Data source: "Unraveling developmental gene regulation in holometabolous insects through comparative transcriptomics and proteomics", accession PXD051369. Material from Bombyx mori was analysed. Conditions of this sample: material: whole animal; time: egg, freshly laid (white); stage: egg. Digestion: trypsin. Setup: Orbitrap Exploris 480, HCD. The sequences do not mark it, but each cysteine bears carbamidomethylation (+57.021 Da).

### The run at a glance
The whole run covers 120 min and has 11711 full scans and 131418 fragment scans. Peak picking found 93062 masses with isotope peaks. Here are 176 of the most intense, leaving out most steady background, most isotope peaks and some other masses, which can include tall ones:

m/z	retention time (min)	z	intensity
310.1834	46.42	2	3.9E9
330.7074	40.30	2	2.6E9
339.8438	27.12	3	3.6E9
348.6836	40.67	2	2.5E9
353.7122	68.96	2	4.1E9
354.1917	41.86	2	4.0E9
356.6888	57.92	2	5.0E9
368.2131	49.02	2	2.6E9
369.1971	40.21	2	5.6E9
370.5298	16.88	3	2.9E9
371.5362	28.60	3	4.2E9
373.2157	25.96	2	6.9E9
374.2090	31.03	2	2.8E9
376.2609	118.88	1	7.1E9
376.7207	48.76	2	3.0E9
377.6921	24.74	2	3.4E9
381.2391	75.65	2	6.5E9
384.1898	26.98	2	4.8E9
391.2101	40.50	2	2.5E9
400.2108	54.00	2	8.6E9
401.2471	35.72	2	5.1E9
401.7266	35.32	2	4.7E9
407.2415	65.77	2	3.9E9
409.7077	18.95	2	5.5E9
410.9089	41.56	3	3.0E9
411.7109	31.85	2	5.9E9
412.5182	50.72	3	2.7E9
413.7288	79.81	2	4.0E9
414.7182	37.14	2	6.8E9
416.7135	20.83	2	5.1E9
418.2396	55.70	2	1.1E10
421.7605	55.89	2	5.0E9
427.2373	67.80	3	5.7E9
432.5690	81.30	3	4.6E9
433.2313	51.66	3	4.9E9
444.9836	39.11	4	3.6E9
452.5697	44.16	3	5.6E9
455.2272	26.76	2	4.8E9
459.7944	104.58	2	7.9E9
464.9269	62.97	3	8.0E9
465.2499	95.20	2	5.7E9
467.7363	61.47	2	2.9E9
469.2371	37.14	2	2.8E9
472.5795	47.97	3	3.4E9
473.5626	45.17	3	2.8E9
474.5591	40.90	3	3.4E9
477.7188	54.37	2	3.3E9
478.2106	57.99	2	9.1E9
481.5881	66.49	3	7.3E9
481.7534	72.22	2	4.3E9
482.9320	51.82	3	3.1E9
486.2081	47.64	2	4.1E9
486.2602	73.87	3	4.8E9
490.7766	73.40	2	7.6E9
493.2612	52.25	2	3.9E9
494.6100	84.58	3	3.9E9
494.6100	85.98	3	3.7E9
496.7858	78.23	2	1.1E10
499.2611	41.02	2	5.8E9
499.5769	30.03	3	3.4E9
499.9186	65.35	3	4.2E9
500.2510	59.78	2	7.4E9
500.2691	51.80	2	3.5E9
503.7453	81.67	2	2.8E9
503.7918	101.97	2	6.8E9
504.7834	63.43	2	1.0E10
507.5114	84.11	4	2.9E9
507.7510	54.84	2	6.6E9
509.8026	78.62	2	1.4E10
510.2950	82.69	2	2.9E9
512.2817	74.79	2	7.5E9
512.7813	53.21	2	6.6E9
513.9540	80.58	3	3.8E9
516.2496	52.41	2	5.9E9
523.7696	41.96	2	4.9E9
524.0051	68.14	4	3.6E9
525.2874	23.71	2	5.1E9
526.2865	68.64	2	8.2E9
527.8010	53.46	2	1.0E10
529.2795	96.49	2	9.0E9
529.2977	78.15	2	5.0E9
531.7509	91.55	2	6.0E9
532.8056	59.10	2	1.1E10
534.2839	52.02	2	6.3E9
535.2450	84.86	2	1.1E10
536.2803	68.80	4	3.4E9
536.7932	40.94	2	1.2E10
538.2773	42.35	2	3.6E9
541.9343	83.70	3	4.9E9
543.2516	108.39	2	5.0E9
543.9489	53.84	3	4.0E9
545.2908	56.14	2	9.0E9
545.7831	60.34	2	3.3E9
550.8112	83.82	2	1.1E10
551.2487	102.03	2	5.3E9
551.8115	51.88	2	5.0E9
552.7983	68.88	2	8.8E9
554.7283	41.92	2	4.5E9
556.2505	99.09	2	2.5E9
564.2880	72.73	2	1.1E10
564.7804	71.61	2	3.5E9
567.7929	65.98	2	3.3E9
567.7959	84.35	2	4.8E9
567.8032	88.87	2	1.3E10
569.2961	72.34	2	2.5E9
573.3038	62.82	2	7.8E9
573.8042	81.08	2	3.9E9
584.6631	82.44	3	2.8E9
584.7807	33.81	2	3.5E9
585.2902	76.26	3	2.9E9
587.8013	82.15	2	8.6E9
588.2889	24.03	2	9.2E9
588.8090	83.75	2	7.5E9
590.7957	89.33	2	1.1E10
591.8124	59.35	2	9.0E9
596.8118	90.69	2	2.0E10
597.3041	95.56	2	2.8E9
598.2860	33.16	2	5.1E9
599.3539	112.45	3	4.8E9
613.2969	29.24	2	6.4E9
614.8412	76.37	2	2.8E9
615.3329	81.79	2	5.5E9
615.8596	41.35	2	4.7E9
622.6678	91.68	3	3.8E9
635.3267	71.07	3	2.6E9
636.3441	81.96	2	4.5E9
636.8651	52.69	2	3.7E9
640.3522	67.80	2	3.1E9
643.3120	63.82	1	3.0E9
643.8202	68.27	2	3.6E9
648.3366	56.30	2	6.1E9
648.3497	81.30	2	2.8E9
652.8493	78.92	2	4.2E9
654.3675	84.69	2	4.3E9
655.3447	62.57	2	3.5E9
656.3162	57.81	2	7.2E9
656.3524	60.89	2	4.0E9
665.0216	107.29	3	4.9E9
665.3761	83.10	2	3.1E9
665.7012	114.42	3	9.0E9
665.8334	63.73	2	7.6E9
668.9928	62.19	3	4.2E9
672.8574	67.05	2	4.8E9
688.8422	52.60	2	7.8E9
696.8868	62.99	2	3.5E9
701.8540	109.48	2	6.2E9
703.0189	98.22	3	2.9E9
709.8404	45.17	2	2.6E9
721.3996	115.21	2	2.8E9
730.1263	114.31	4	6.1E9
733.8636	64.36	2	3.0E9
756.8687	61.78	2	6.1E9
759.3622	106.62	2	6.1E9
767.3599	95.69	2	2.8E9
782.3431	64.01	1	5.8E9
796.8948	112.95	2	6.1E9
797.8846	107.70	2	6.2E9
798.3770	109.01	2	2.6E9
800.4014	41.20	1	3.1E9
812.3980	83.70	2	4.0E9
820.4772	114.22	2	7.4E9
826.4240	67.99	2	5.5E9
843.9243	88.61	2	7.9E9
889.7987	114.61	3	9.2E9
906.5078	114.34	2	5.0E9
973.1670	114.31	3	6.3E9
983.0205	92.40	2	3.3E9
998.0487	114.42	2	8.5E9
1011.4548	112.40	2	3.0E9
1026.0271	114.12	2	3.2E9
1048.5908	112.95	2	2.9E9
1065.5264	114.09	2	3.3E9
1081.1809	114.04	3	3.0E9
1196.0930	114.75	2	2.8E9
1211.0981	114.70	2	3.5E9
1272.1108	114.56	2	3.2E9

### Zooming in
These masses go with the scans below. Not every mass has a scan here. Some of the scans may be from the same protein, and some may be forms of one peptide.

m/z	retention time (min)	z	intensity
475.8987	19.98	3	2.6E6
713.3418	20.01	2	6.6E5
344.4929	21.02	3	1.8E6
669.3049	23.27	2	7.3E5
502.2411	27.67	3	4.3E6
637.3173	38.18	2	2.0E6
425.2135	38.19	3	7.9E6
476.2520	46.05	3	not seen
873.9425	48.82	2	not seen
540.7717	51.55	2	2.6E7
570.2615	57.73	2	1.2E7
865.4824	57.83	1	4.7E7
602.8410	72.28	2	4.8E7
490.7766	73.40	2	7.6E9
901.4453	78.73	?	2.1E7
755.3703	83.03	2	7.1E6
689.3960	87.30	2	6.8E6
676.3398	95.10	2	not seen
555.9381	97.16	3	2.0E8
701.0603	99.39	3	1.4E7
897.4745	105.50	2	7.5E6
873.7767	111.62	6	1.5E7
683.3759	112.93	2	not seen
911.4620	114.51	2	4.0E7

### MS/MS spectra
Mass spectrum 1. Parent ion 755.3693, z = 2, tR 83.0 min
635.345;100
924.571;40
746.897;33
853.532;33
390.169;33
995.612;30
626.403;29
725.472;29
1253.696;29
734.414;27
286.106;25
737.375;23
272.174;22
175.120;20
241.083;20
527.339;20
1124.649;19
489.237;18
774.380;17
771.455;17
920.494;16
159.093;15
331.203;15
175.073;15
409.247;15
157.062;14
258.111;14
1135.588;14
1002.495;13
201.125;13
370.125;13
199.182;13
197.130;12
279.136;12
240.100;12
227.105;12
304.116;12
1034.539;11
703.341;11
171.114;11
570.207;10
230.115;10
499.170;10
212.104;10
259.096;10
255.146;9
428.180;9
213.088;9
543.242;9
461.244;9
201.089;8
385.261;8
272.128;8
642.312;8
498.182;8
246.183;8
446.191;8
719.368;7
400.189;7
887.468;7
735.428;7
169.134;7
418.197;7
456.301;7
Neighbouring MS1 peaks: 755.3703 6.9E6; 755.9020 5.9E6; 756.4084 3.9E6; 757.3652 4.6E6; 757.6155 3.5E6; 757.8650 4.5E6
Peak assignments: y2 = 246.183 | y3 = 409.247 | y5 = 635.345 | y6 = 734.414 | y7 = 920.494 | y8 = 1034.539 | y9 = 1135.588 | b2 = 175.073 | b3 = 304.116 | y12-NH3 2+ = 703.341 | b2-H2O = 157.062 | b3-H2O = 286.106 | int PEY = 390.169 | int VPEY = 489.237 | imm(W) = 159.093
Putative IDs:
1. SSEATNWVPEYVK (0.99)
Protein: Isoleucine--tRNA ligase, cytoplasmic (A0A8R2ANA7)

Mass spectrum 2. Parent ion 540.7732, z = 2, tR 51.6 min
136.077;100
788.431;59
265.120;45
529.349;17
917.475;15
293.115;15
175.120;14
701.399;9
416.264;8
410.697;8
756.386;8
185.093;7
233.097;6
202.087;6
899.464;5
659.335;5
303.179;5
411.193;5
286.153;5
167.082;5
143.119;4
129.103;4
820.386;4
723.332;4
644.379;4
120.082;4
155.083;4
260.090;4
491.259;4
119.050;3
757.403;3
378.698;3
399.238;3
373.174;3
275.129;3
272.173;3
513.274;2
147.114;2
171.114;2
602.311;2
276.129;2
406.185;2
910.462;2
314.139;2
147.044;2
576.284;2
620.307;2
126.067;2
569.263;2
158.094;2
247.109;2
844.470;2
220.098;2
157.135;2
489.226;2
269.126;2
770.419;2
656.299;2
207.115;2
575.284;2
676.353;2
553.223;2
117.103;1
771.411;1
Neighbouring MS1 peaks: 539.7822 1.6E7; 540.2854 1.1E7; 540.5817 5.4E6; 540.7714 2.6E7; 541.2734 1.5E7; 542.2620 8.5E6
Peak assignments: y1 = 175.120 | y2 = 303.179 | y3 = 416.264 | y4 = 529.349 | y5 = 644.379 | y6 = 701.399 | y7 = 788.431 | y8 = 917.475 | b2 = 293.115 | y1-NH3 = 158.094 | y2-NH3 = 286.153 | y3-NH3 = 399.238 | y7-H2O = 770.419 | y7-NH3 = 771.411 | y8-H2O = 899.464 | a2 = 265.120 | int SGD = 260.090 | int SGDI = 373.174 | imm(Y) = 136.077
Putative IDs:
1. YESGDILQR (0.99)
Protein: Mitochondrial single-stranded DNA-binding protein (732919, Q1HQ48)

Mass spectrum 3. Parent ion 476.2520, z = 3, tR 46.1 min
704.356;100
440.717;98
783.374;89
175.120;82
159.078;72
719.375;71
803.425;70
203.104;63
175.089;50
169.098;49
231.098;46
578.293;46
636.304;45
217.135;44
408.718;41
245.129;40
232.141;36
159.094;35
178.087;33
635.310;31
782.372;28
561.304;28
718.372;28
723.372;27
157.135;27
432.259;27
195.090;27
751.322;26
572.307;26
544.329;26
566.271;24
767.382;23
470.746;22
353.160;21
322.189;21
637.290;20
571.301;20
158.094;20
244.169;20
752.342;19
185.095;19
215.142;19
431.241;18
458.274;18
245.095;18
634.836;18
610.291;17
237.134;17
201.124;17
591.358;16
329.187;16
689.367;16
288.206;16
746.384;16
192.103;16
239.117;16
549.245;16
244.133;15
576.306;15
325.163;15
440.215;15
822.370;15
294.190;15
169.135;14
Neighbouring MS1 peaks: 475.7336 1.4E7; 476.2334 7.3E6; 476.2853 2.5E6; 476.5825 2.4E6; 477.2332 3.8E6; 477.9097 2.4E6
Peak assignments: y1 = 175.120 | y2 = 288.206 | y6 = 544.329 | y7 = 704.356 | y8 = 803.425 | y9 2+ = 470.746 | y12 2+ = 578.293 | y13 2+ = 634.836 | b2 = 159.078 | b4 = 329.187 | y1-NH3 = 158.094 | a3 = 244.169 | int GTGH = 353.160
Putative IDs:
1. SALGTGHVCGGAALR (0.90)
Protein: Ubiquitin conjugation factor E4 B (A0A8R2ALX6)

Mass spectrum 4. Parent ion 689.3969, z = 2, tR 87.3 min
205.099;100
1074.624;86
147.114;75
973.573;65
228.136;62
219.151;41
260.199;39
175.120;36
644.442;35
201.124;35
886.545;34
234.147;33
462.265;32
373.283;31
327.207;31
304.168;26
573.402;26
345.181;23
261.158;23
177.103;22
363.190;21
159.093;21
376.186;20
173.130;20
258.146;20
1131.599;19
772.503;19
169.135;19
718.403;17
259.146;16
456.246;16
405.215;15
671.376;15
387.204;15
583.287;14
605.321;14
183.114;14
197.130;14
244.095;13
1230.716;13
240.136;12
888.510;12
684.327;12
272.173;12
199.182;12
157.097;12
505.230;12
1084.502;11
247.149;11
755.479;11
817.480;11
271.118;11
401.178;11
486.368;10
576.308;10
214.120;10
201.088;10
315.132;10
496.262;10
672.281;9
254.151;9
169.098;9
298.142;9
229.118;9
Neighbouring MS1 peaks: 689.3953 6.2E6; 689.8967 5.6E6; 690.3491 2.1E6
Peak assignments: y1 = 147.114 | y2 = 260.199 | y3 = 373.283 | y4 = 486.368 | y5 = 573.402 | y6 = 644.442 | y7 = 772.503 | y8 = 886.545 | y9 = 973.573 | y10 = 1074.624 | y12 = 1230.716 | b2 = 205.099 | b3 = 304.168 | b4 = 405.215 | y7-NH3 = 755.479 | b4-H2O = 387.204 | a2 = 177.103 | int GV = 157.097 | int VT-CO = 173.130 | int VT-H2O = 183.114 | int VT = 201.124 | int GVT-H2O = 240.136 | int GVT = 258.146 | int GVTS = 345.181 | int SNQA = 401.178
Putative IDs:
1. FGVTSNQASIILK (0.99)
Protein: Isoleucine--tRNA ligase, cytoplasmic (A0A8R2ANA7)
Likely also present: FVNEAVLSLEEK, charge 2, m/z 689.37; its peaks: y5 = 605.321 | y6 = 718.403 | y8 = 888.510 | y10 = 1131.599

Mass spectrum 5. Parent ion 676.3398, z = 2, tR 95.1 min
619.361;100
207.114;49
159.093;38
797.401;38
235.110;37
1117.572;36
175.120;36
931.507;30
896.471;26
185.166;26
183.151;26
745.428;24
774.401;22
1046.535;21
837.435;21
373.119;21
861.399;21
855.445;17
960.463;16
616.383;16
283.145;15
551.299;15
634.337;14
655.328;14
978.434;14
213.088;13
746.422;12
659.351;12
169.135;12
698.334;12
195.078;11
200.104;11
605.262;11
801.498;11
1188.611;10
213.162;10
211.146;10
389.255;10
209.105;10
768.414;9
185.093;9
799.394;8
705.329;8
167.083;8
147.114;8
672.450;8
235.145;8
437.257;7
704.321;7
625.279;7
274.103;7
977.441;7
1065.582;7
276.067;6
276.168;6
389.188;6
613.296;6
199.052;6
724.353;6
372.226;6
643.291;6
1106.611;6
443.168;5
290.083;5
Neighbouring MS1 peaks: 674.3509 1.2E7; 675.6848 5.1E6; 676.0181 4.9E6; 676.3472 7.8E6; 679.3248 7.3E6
Peak assignments: y1 = 175.120 | y2 = 276.168 | y3 = 389.255 | y5 = 616.383 | y6 = 745.428 | y7 = 931.507 | y8 = 1046.535 | y9 = 1117.572 | y10 = 1188.611 | b2 = 235.110 | y3-NH3 = 372.226 | a2 = 207.114 | imm(W) = 159.093
Putative IDs:
1. YAADWENIITR (0.99)
Protein: Isoleucine--tRNA ligase, cytoplasmic (A0A8R2ANA7)
Likely also present: IVSM[Oxidation]HALSPIVYM[Oxidation]NYVR, charge 3, m/z 675.68; its peaks: b2 = 213.162 | y3 = 437.257 | y4 = 551.299 | b6 = 655.328 | y5 = 698.334 | b7 = 768.414 | b8 = 855.445 | y6 = 861.399 | y7 = 960.463 | b10 = 1065.582

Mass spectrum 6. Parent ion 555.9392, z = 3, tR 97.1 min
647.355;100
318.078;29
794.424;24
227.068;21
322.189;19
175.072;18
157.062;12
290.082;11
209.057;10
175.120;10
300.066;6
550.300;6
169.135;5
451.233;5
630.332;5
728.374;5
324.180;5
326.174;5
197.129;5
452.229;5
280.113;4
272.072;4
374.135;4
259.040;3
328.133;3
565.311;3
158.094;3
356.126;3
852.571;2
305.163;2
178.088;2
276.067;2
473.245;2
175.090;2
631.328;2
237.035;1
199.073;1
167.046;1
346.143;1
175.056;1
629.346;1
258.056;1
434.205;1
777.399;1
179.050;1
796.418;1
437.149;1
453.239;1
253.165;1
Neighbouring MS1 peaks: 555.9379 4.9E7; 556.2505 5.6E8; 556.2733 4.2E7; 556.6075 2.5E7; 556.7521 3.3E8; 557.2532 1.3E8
Peak assignments: no ion series assigned
Putative IDs: no reliable match

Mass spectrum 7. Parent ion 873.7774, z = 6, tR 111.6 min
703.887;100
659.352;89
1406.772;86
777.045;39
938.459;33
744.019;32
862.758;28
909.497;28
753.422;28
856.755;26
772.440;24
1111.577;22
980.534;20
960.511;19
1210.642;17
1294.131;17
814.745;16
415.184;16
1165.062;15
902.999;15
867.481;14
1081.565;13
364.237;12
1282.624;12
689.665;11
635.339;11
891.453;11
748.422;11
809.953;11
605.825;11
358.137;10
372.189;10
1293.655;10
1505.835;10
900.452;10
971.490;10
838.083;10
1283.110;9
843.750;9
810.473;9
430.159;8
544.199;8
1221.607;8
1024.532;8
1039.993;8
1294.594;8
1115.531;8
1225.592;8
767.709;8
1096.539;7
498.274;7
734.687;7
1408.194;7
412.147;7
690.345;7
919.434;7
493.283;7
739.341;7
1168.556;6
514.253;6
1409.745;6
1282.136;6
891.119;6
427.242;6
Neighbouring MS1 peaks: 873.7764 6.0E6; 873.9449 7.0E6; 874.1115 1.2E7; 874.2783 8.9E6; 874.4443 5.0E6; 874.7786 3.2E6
Peak assignments: no ion series assigned
Putative IDs: unknown

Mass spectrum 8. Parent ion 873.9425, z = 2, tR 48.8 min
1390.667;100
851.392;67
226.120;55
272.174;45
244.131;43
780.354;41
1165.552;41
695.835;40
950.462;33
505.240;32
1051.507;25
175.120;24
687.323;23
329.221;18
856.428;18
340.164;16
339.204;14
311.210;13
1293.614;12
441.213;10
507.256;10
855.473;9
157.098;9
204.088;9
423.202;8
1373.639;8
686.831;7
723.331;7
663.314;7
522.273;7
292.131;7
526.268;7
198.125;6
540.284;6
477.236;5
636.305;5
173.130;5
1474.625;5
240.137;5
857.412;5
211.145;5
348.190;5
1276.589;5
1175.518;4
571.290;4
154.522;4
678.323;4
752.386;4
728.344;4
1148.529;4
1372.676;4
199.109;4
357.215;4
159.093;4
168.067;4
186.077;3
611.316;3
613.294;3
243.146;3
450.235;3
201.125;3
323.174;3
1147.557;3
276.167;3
Peak assignments: y1 = 175.120 | y2 = 276.167 | y4 = 450.235 | y5 = 507.256 | y6 = 636.305 | y7 = 723.331 | y8 = 780.354 | y9 = 851.392 | y10 = 950.462 | y11 = 1051.507 | y12 = 1165.552 | y13 = 1293.614 | y14 = 1390.667 | y14 2+ = 695.835 | y15 2+ = 752.386 | b2 = 157.098 | b3 = 244.131 | b4 = 357.215 | y12-NH3 = 1148.529 | y13-NH3 = 1276.589 | y14-NH3 = 1373.639 | y14-H2O 2+ = 686.831 | y14-NH3 2+ = 687.323 | b3-H2O = 226.120 | b4-H2O = 339.204 | a4 = 329.221 | int SL-CO = 173.130 | int SL = 201.125 | int LP = 211.145 | int PQN = 340.164 | int PQNT = 441.213 | int PQNTV = 540.284 | int PQNTVA = 611.316
Putative IDs:
1. VGSLPQNTVAGSEGSSTR (0.99)
Protein: Ubiquitin conjugation factor E4 B (A0A8R2ALX6)

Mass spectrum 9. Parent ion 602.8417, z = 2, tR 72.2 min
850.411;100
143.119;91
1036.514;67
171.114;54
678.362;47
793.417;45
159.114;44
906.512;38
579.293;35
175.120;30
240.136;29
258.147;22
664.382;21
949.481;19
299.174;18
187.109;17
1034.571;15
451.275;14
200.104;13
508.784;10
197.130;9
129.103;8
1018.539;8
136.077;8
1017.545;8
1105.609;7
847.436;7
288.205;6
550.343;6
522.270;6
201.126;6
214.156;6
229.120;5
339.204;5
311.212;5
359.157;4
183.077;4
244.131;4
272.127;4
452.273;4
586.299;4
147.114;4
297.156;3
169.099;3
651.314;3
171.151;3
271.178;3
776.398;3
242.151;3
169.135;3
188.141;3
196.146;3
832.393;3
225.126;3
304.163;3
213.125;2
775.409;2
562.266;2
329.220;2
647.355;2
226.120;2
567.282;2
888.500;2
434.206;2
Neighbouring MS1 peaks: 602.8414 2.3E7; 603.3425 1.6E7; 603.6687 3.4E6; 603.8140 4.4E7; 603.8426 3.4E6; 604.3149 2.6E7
Peak assignments: y1 = 175.120 | y2 = 288.205 | y4 = 550.343 | y5 = 664.382 | y7 = 906.512 | y8 = 1034.571 | y9 = 1105.609 | b2 = 171.114 | b3 = 299.174 | y5-NH3 = 647.355 | y6-H2O = 775.409 | y6-NH3 = 776.398 | y7-H2O = 888.500 | y8-NH3 = 1017.545 | y8-H2O 2+ = 508.784 | a2 = 143.119 | a3 = 271.178 | int AQ = 200.104 | int QL-CO = 214.156 | int QL = 242.151 | imm(Y) = 136.077
Putative IDs:
1. VAQLENVYIR (0.99)
Protein: Small nuclear ribonucleoprotein Sm D3 (101744663, A0A8R2AMT6)
Likely also present: AVSVGDVGAFER, charge 2, m/z 603.82; its peaks: b3 = 258.147 | y2 = 304.163 | y4 = 522.270 | y5 = 579.293 | y6 = 678.362 | y8 = 850.411 | y9 = 949.481 | y10 = 1036.514

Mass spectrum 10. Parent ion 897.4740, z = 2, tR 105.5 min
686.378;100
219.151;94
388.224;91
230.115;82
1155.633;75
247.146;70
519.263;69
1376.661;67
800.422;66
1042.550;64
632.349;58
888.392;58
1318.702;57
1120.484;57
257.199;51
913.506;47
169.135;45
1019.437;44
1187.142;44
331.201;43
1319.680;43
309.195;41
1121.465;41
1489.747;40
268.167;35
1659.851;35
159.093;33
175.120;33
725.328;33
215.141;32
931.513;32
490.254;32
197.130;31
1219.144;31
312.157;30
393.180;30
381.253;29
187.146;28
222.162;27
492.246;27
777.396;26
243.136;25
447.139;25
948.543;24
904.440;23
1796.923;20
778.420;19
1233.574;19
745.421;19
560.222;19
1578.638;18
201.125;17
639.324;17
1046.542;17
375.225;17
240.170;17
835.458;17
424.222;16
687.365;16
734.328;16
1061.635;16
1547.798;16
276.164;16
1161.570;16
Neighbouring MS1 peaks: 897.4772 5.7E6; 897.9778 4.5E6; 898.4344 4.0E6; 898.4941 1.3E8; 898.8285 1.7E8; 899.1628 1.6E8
Peak assignments: y3 = 375.225 | y4 = 490.254 | y6 = 686.378 | y7 = 800.422 | y8 = 913.506 | y9 = 1042.550 | y10 = 1155.633 | y11 = 1318.702 | y13 = 1547.798 | b2 = 247.146 | b5 = 639.324 | a2 = 219.151 | int PVD = 312.157 | int TQY = 393.180 | int VTQY = 492.246
Putative IDs:
1. FVTQYLEINPVDVEK (0.99)
Protein: Isoleucine--tRNA ligase, cytoplasmic (A0A8R2ANA7)

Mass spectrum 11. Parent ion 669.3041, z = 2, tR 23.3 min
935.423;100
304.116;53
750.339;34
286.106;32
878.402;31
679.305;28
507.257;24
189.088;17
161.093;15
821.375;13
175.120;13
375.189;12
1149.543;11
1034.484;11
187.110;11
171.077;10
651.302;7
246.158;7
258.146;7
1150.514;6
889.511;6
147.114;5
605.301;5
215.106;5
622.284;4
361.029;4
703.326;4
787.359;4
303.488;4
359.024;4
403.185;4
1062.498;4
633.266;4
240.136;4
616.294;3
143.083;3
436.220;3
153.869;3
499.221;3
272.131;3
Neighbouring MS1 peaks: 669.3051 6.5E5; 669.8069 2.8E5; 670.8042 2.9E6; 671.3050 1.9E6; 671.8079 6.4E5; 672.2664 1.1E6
Peak assignments: y1 = 175.120 | y4 = 436.220 | y5 = 507.257 | y6 = 622.284 | y7 = 679.305 | y8 = 750.339 | y9 = 821.375 | y10 = 878.402 | y11 = 935.423 | y12 = 1034.484 | b2 = 189.088 | b3 = 304.116 | b4 = 403.185 | b2-H2O = 171.077 | b3-H2O = 286.106 | b6-H2O = 499.221 | a2 = 161.093 | a4 = 375.189 | int AA = 143.083 | int DV-CO = 187.110 | int DV = 215.106
Putative IDs:
1. TSDVGGAAGDASSSR (0.99)
Protein: Origin recognition complex subunit 4 (ORC4, D3VW59)

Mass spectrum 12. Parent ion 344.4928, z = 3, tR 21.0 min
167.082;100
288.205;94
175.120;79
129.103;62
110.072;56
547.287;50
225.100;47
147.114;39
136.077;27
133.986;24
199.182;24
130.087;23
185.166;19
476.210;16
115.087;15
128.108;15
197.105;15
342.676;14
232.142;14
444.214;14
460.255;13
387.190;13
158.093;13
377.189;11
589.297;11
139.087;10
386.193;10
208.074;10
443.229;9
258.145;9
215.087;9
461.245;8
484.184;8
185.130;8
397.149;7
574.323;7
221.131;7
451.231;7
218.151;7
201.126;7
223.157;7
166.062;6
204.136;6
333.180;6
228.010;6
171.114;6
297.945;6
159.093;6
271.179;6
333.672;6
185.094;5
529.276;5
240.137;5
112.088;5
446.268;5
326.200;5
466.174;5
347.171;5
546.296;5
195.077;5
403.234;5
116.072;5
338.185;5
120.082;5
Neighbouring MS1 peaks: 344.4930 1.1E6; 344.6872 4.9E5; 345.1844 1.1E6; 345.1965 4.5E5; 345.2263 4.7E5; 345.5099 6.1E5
Peak assignments: y1 = 175.120 | y2 = 288.205 | y3 = 403.234 | y4 = 460.255 | y5 = 547.287 | y6 2+ = 342.676 | y7 2+ = 386.193 | y1-NH3 = 158.093 | y2-NH3 = 271.179 | y4-NH3 = 443.229 | y5-H2O = 529.276 | y6-H2O 2+ = 333.672 | y7-H2O 2+ = 377.189 | int HSGD = 397.149 | imm(H) = 110.072 | imm(R-NH3) = 112.088
Putative IDs:
1. EMSHSGDLR (0.99)
Protein: Inosine-5'-monophosphate dehydrogenase (A0A8R1WKZ1)

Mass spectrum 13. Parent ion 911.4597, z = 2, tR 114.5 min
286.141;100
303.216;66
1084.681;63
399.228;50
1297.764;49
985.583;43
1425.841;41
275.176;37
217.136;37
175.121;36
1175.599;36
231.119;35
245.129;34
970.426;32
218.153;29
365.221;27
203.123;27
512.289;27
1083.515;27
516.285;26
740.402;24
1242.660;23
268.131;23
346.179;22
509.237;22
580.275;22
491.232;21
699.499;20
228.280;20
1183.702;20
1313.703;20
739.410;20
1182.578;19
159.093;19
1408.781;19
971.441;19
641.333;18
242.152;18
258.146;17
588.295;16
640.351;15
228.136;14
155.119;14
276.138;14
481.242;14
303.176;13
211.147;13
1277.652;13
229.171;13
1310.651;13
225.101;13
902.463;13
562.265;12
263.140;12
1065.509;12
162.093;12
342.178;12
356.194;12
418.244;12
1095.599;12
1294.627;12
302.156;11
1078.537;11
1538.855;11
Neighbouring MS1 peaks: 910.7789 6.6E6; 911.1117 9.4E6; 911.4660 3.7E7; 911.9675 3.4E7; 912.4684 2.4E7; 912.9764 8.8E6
Peak assignments: y4 = 588.295 | y8 = 1078.537 | y9 = 1175.599 | b2 = 231.119 | b3 = 302.156 | a2 = 203.123 | prec-H2O 2+ = 902.463
Putative IDs:
1. VMAPFTPFLTEFMYK (0.60)
Protein: Isoleucine--tRNA ligase, cytoplasmic (A0A8R2ANA7), if the peptide is right

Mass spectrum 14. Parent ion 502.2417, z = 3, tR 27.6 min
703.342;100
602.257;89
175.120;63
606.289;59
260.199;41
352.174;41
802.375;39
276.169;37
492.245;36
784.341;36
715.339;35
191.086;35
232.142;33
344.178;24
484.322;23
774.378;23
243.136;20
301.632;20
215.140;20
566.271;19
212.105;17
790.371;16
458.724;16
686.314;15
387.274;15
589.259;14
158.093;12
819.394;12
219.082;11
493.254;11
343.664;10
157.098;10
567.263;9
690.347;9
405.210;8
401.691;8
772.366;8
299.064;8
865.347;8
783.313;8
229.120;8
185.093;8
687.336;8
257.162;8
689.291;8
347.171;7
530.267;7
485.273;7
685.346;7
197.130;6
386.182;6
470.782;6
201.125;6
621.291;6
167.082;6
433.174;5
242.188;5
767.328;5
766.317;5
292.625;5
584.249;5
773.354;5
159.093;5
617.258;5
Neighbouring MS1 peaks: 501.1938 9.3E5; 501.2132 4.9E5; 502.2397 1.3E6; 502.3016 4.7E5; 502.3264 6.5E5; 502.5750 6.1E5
Peak assignments: no ion series assigned
Putative IDs: no confident match

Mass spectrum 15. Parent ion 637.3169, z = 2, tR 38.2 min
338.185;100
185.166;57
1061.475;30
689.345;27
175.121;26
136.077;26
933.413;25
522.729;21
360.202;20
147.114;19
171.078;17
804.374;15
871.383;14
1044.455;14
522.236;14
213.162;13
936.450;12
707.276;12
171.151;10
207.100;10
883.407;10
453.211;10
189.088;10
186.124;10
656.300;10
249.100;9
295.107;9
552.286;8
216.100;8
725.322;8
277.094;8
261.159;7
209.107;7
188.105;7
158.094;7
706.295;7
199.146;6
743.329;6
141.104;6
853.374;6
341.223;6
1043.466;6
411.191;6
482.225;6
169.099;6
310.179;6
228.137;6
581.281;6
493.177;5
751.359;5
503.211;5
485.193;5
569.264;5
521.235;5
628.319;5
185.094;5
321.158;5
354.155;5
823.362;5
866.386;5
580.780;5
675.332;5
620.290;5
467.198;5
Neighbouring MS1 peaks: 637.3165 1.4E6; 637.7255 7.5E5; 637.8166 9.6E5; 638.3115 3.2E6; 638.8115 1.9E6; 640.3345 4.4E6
Peak assignments: y1 = 175.121 | y2 = 338.185 | y3 = 453.211 | y4 = 552.286 | y5 = 689.345 | y6 = 804.374 | y7 = 933.413 | y8 = 1061.475 | y9 2+ = 580.780 | b2 = 213.162 | b3 = 341.223 | b8 = 936.450 | y1-NH3 = 158.094 | y2-NH3 = 321.158 | y8-H2O = 1043.466 | y8-NH3 = 1044.455 | y8-H2O 2+ = 522.236 | y8-NH3 2+ = 522.729 | a2 = 185.166 | prec-H2O 2+ = 628.319 | int VQ = 228.137 | imm(Y) = 136.077 | y9 2+ 13C = 581.281
Putative IDs:
1. LVQEDHVDYR (0.99)
Protein: Isoleucine--tRNA ligase, cytoplasmic (A0A8R2ANA7)

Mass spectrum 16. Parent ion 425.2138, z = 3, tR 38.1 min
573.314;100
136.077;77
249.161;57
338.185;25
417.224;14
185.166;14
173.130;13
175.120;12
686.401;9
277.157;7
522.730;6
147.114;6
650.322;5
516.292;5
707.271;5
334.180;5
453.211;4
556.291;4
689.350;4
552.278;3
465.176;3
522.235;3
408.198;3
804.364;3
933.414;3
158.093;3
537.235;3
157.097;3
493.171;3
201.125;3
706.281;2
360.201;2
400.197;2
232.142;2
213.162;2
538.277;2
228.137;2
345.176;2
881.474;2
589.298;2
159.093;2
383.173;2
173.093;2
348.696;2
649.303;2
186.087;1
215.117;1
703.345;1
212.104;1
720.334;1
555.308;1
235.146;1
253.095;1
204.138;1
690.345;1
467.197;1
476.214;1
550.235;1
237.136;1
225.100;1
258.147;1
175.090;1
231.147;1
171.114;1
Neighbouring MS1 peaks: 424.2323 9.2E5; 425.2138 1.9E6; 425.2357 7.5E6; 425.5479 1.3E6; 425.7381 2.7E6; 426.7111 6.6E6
Same neutral mass as scan 15, in a different charge state and at about the same time. Shared peaks include that scan's b2, y1, y2, y3, y4, y5, y6 and y7.
Peak assignments: y1 = 175.120 | y2 = 338.185 | y3 = 453.211 | y4 = 552.278 | y5 = 689.350 | y5 2+ = 345.176 | y6 = 804.364 | y7 = 933.414 | b2 = 213.162 | y1-NH3 = 158.093 | y8-H2O 2+ = 522.235 | y8-NH3 2+ = 522.730 | a2 = 185.166 | imm(Y) = 136.077
Putative IDs:
1. LVQEDHVDYR (0.99)
Protein: Isoleucine--tRNA ligase, cytoplasmic (A0A8R2ANA7)

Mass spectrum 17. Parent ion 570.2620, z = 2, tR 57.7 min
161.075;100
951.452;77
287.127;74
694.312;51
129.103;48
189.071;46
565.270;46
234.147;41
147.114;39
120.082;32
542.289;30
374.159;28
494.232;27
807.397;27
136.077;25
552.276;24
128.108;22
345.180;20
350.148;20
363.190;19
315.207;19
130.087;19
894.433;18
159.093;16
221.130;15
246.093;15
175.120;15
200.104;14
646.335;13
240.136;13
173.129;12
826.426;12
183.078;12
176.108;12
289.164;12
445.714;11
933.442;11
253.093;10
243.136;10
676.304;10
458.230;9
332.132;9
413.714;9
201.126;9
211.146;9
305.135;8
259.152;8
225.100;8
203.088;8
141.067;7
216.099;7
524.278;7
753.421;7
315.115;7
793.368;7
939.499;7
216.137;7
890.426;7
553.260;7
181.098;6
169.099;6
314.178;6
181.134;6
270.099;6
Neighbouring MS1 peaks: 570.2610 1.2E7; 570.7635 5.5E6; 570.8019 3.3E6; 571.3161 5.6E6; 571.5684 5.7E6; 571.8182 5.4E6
Peak assignments: y1 = 147.114 | y2 = 234.147 | y3 = 363.190 | y4 = 494.232 | y5 = 565.270 | y6 = 694.312 | y7 = 807.397 | y8 = 894.433 | y9 = 951.452 | b2 = 189.071 | b3 = 246.093 | y1-H2O = 129.103 | y1-NH3 = 130.087 | y2-H2O = 216.137 | y3-H2O = 345.180 | y6-H2O = 676.304 | y9-H2O = 933.442 | b4-H2O = 315.115 | a2 = 161.075 | int SL-CO = 173.129 | int SL = 201.126 | int AM = 203.088 | int LE = 243.136 | int EAM = 332.132
Putative IDs:
1. GMGSLEAMESK (0.99)
Protein: Inosine-5'-monophosphate dehydrogenase (A0A8R1WKZ1)

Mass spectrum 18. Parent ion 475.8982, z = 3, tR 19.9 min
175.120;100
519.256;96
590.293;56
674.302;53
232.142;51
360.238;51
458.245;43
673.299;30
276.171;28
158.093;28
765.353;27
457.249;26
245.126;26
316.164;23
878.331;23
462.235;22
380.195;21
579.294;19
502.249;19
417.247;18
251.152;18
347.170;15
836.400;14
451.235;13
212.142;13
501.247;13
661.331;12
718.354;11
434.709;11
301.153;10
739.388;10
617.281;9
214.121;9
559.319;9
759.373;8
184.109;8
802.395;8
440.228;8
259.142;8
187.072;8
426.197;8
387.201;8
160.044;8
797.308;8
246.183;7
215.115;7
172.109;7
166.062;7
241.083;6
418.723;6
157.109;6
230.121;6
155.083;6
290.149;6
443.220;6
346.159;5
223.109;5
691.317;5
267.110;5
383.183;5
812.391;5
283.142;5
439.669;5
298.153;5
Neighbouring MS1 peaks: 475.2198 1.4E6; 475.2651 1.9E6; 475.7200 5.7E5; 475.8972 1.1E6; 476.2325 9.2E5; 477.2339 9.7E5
Peak assignments: y1 = 175.120 | y2 = 276.171 | y4 = 462.235 | y5 = 519.256 | y6 = 590.293 | y7 = 661.331 | y8 = 718.354 | b2 = 251.152 | b3 = 380.195 | b4 = 451.235 | b5 = 579.294 | b5 2+ = 290.149 | b7 = 765.353 | b7 2+ = 383.183 | b8 = 836.400 | y1-H2O = 157.109 | y1-NH3 = 158.093 | y2-NH3 = 259.142 | y3-H2O = 387.201 | y4-NH3 2+ = 223.109 | y5-H2O = 501.247 | b6-NH3 = 691.317 | b6-NH3 2+ = 346.159 | b13-H2O 2+ = 617.281 | int EG = 187.072 | int HE = 267.110
Putative IDs:
1. IHEAQEGAAGGETR (0.99)
Protein: Ubiquitin conjugation factor E4 B (A0A8R2ALX6)

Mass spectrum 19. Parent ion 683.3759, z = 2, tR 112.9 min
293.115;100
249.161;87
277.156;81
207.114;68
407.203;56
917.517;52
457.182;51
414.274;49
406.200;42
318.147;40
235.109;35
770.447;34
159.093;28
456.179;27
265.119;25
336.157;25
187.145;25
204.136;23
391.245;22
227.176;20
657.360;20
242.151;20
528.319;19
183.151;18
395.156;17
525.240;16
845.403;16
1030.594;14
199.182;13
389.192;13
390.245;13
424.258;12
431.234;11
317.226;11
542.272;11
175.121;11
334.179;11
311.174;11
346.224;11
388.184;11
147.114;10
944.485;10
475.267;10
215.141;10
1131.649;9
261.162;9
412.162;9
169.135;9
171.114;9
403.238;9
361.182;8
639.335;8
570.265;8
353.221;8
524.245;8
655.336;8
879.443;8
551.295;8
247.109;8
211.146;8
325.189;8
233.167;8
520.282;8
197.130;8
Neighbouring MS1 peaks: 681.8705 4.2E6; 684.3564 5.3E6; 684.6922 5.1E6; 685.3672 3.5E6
Peak assignments: y1 = 147.114 | y2 = 204.136 | y4 = 414.274 | y5 = 528.319 | y6 = 657.360 | y7 = 770.447 | y8 = 917.517 | y9 = 1030.594 | y10 = 1131.649 | b2 = 235.109 | b3 = 336.157 | b3-H2O = 318.147 | b4-H2O = 431.234 | a2 = 207.114 | int NPL = 325.189
Putative IDs:
1. SFTLFLENPLGK (0.99)
Protein: Isoleucine--tRNA ligase, cytoplasmic (A0A8R2ANA7)

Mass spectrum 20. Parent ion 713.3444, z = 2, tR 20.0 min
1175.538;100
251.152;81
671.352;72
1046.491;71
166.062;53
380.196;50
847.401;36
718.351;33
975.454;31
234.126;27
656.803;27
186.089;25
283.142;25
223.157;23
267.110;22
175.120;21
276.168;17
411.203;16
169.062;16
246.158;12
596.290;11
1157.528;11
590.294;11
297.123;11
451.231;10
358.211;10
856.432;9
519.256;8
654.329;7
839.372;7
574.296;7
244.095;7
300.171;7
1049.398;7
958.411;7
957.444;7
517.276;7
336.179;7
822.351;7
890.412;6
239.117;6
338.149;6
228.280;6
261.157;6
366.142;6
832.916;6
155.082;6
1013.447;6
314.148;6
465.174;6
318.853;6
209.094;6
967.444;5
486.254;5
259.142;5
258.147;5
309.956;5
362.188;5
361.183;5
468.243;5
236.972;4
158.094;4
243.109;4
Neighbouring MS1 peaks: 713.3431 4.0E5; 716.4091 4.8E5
Same neutral mass as scan 18, in a different charge state and at about the same time. Shared peaks include that scan's b2, b3, b4, y1, y2, y5, y6 and y8.
Peak assignments: y1 = 175.120 | y2 = 276.168 | y5 = 519.256 | y6 = 590.294 | y8 = 718.351 | y9 = 847.401 | y10 = 975.454 | y11 = 1046.491 | y12 = 1175.538 | y13 2+ = 656.803 | b2 = 251.152 | b3 = 380.196 | b4 = 451.231 | y1-NH3 = 158.094 | y2-NH3 = 259.142 | y10-H2O = 957.444 | y12-H2O = 1157.528 | b3-H2O = 362.188 | b9-NH3 = 890.412 | a2 = 223.157 | int AGG = 186.089 | int HE-CO = 239.117 | int GGE = 244.095 | int HE = 267.110 | int HEA = 338.149
Putative IDs:
1. IHEAQEGAAGGETR (0.99)
Protein: Ubiquitin conjugation factor E4 B (A0A8R2ALX6)

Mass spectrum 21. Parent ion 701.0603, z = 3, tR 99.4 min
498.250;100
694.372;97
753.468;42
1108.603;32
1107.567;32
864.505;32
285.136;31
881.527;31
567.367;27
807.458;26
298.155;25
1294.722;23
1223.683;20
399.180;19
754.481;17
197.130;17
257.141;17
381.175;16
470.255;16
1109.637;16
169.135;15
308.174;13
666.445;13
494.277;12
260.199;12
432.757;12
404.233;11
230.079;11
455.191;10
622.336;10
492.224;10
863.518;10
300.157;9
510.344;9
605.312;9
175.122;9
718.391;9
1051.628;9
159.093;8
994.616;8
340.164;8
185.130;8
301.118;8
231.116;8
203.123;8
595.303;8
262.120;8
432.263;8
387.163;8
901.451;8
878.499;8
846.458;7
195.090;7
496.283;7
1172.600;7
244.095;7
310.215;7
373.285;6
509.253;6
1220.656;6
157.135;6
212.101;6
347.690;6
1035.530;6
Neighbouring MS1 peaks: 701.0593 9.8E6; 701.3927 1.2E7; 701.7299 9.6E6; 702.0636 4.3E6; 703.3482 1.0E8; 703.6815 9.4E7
Peak assignments: y2 = 260.199 | y3 = 373.285 | y4 = 510.344 | y5 = 567.367 | y7 = 753.468 | y8 = 881.527 | y9 = 994.616 | y10 = 1051.628 | y12 = 1223.683 | y13 = 1294.722 | b2 = 285.136 | b3 = 399.180 | b4 = 498.250 | b5 = 595.303 | b5 2+ = 298.155 | b6 = 694.372 | b6 2+ = 347.690 | b7 = 807.458 | b7 2+ = 404.233 | b8 = 878.499 | b11 = 1107.567 | b12 = 1220.656 | y8-H2O = 863.518 | y8-NH3 = 864.505 | y8-H2O 2+ = 432.263 | y8-NH3 2+ = 432.757 | a2 = 257.141 | a4 = 470.255 | int IA-CO = 157.135 | int VP-CO = 169.135 | int IA = 185.130 | int GH = 195.090 | int VP = 197.130 | int DGG = 230.079 | int ADG = 244.095 | int FN = 262.120 | int IAD = 300.157 | int ADGG = 301.118 | int GHI = 308.174 | int PVI = 310.215 | int PVIAD = 496.283
Putative IDs:
1. HFNVPVIADGGIQSVGHIIK (0.99)
Protein: Inosine-5'-monophosphate dehydrogenase (A0A8R1WKZ1)

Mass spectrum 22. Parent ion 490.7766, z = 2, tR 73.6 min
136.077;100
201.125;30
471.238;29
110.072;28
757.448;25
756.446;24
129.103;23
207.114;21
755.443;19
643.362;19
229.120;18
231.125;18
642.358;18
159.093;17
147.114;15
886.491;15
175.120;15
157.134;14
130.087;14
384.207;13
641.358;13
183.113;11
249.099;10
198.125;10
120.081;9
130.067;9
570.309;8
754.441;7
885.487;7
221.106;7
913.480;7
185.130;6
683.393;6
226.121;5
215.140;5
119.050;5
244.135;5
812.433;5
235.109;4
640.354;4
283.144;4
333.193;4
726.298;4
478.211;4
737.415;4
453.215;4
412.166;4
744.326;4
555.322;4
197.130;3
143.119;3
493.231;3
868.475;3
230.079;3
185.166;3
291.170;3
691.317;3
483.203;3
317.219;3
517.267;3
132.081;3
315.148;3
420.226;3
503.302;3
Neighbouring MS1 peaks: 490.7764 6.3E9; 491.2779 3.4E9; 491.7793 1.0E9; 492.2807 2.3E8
Peak assignments: no ion series assigned
Putative IDs: unknown

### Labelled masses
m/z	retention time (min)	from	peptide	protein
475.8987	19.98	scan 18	IHEAQEGAAGGETR	Ubiquitin conjugation factor E4 B (A0A8R2ALX6)
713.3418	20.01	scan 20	IHEAQEGAAGGETR	Ubiquitin conjugation factor E4 B (A0A8R2ALX6)
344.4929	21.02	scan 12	EMSHSGDLR	Inosine-5'-monophosphate dehydrogenase (A0A8R1WKZ1)
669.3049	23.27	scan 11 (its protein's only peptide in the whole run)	TSDVGGAAGDASSSR	ORC4 (rests on one peptide)
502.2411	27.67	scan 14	unassigned	-
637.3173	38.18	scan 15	LVQEDHVDYR	Isoleucine--tRNA ligase, cytoplasmic (A0A8R2ANA7)
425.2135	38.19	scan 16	LVQEDHVDYR	Isoleucine--tRNA ligase, cytoplasmic (A0A8R2ANA7)
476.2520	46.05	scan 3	SALGTGHVCGGAALR	Ubiquitin conjugation factor E4 B (A0A8R2ALX6)
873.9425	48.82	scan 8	VGSLPQNTVAGSEGSSTR	Ubiquitin conjugation factor E4 B (A0A8R2ALX6)
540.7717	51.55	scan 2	YESGDILQR	Mitochondrial single-stranded DNA-binding protein (Q1HQ48)
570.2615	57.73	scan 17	GMGSLEAMESK	Inosine-5'-monophosphate dehydrogenase (A0A8R1WKZ1)
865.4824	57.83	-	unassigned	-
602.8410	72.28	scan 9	VAQLENVYIR	Small nuclear ribonucleoprotein Sm D3 (A0A8R2AMT6)
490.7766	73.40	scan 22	unassigned	-
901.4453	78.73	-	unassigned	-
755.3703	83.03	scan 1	SSEATNWVPEYVK	Isoleucine--tRNA ligase, cytoplasmic (A0A8R2ANA7)
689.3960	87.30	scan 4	FGVTSNQASIILK	Isoleucine--tRNA ligase, cytoplasmic (A0A8R2ANA7)
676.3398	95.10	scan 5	YAADWENIITR	Isoleucine--tRNA ligase, cytoplasmic (A0A8R2ANA7)
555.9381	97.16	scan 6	unassigned	-
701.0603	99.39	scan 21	HFNVPVIADGGIQSVGHIIK	Inosine-5'-monophosphate dehydrogenase (A0A8R1WKZ1)
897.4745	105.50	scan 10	FVTQYLEINPVDVEK	Isoleucine--tRNA ligase, cytoplasmic (A0A8R2ANA7)
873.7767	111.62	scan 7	unassigned	-
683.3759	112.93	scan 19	SFTLFLENPLGK	Isoleucine--tRNA ligase, cytoplasmic (A0A8R2ANA7)
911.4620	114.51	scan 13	VMAPFTPFLTEFMYK (uncertain)	Isoleucine--tRNA ligase, cytoplasmic (A0A8R2ANA7), if the peptide is right

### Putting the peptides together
- Scans 1, 4, 5, 10, 15, 16 and 19: 6 peptides of Isoleucine--tRNA ligase, cytoplasmic (A0A8R2ANA7). These scans cover residues 161-171, 460-472, 702-711, 1115-1127, 1203-1214 and 1225-1239 of its 1243 residues. Scan 13 may belong here too.
- Scans 3, 8, 18 and 20: 3 peptides of Ubiquitin conjugation factor E4 B (A0A8R2ALX6). These scans cover residues 146-163, 468-482 and 977-990 of its 1218 residues.
- Scans 12, 17 and 21: 3 peptides of Inosine-5'-monophosphate dehydrogenase (A0A8R1WKZ1). These scans cover residues 350-369, 407-417 and 479-487 of its 512 residues.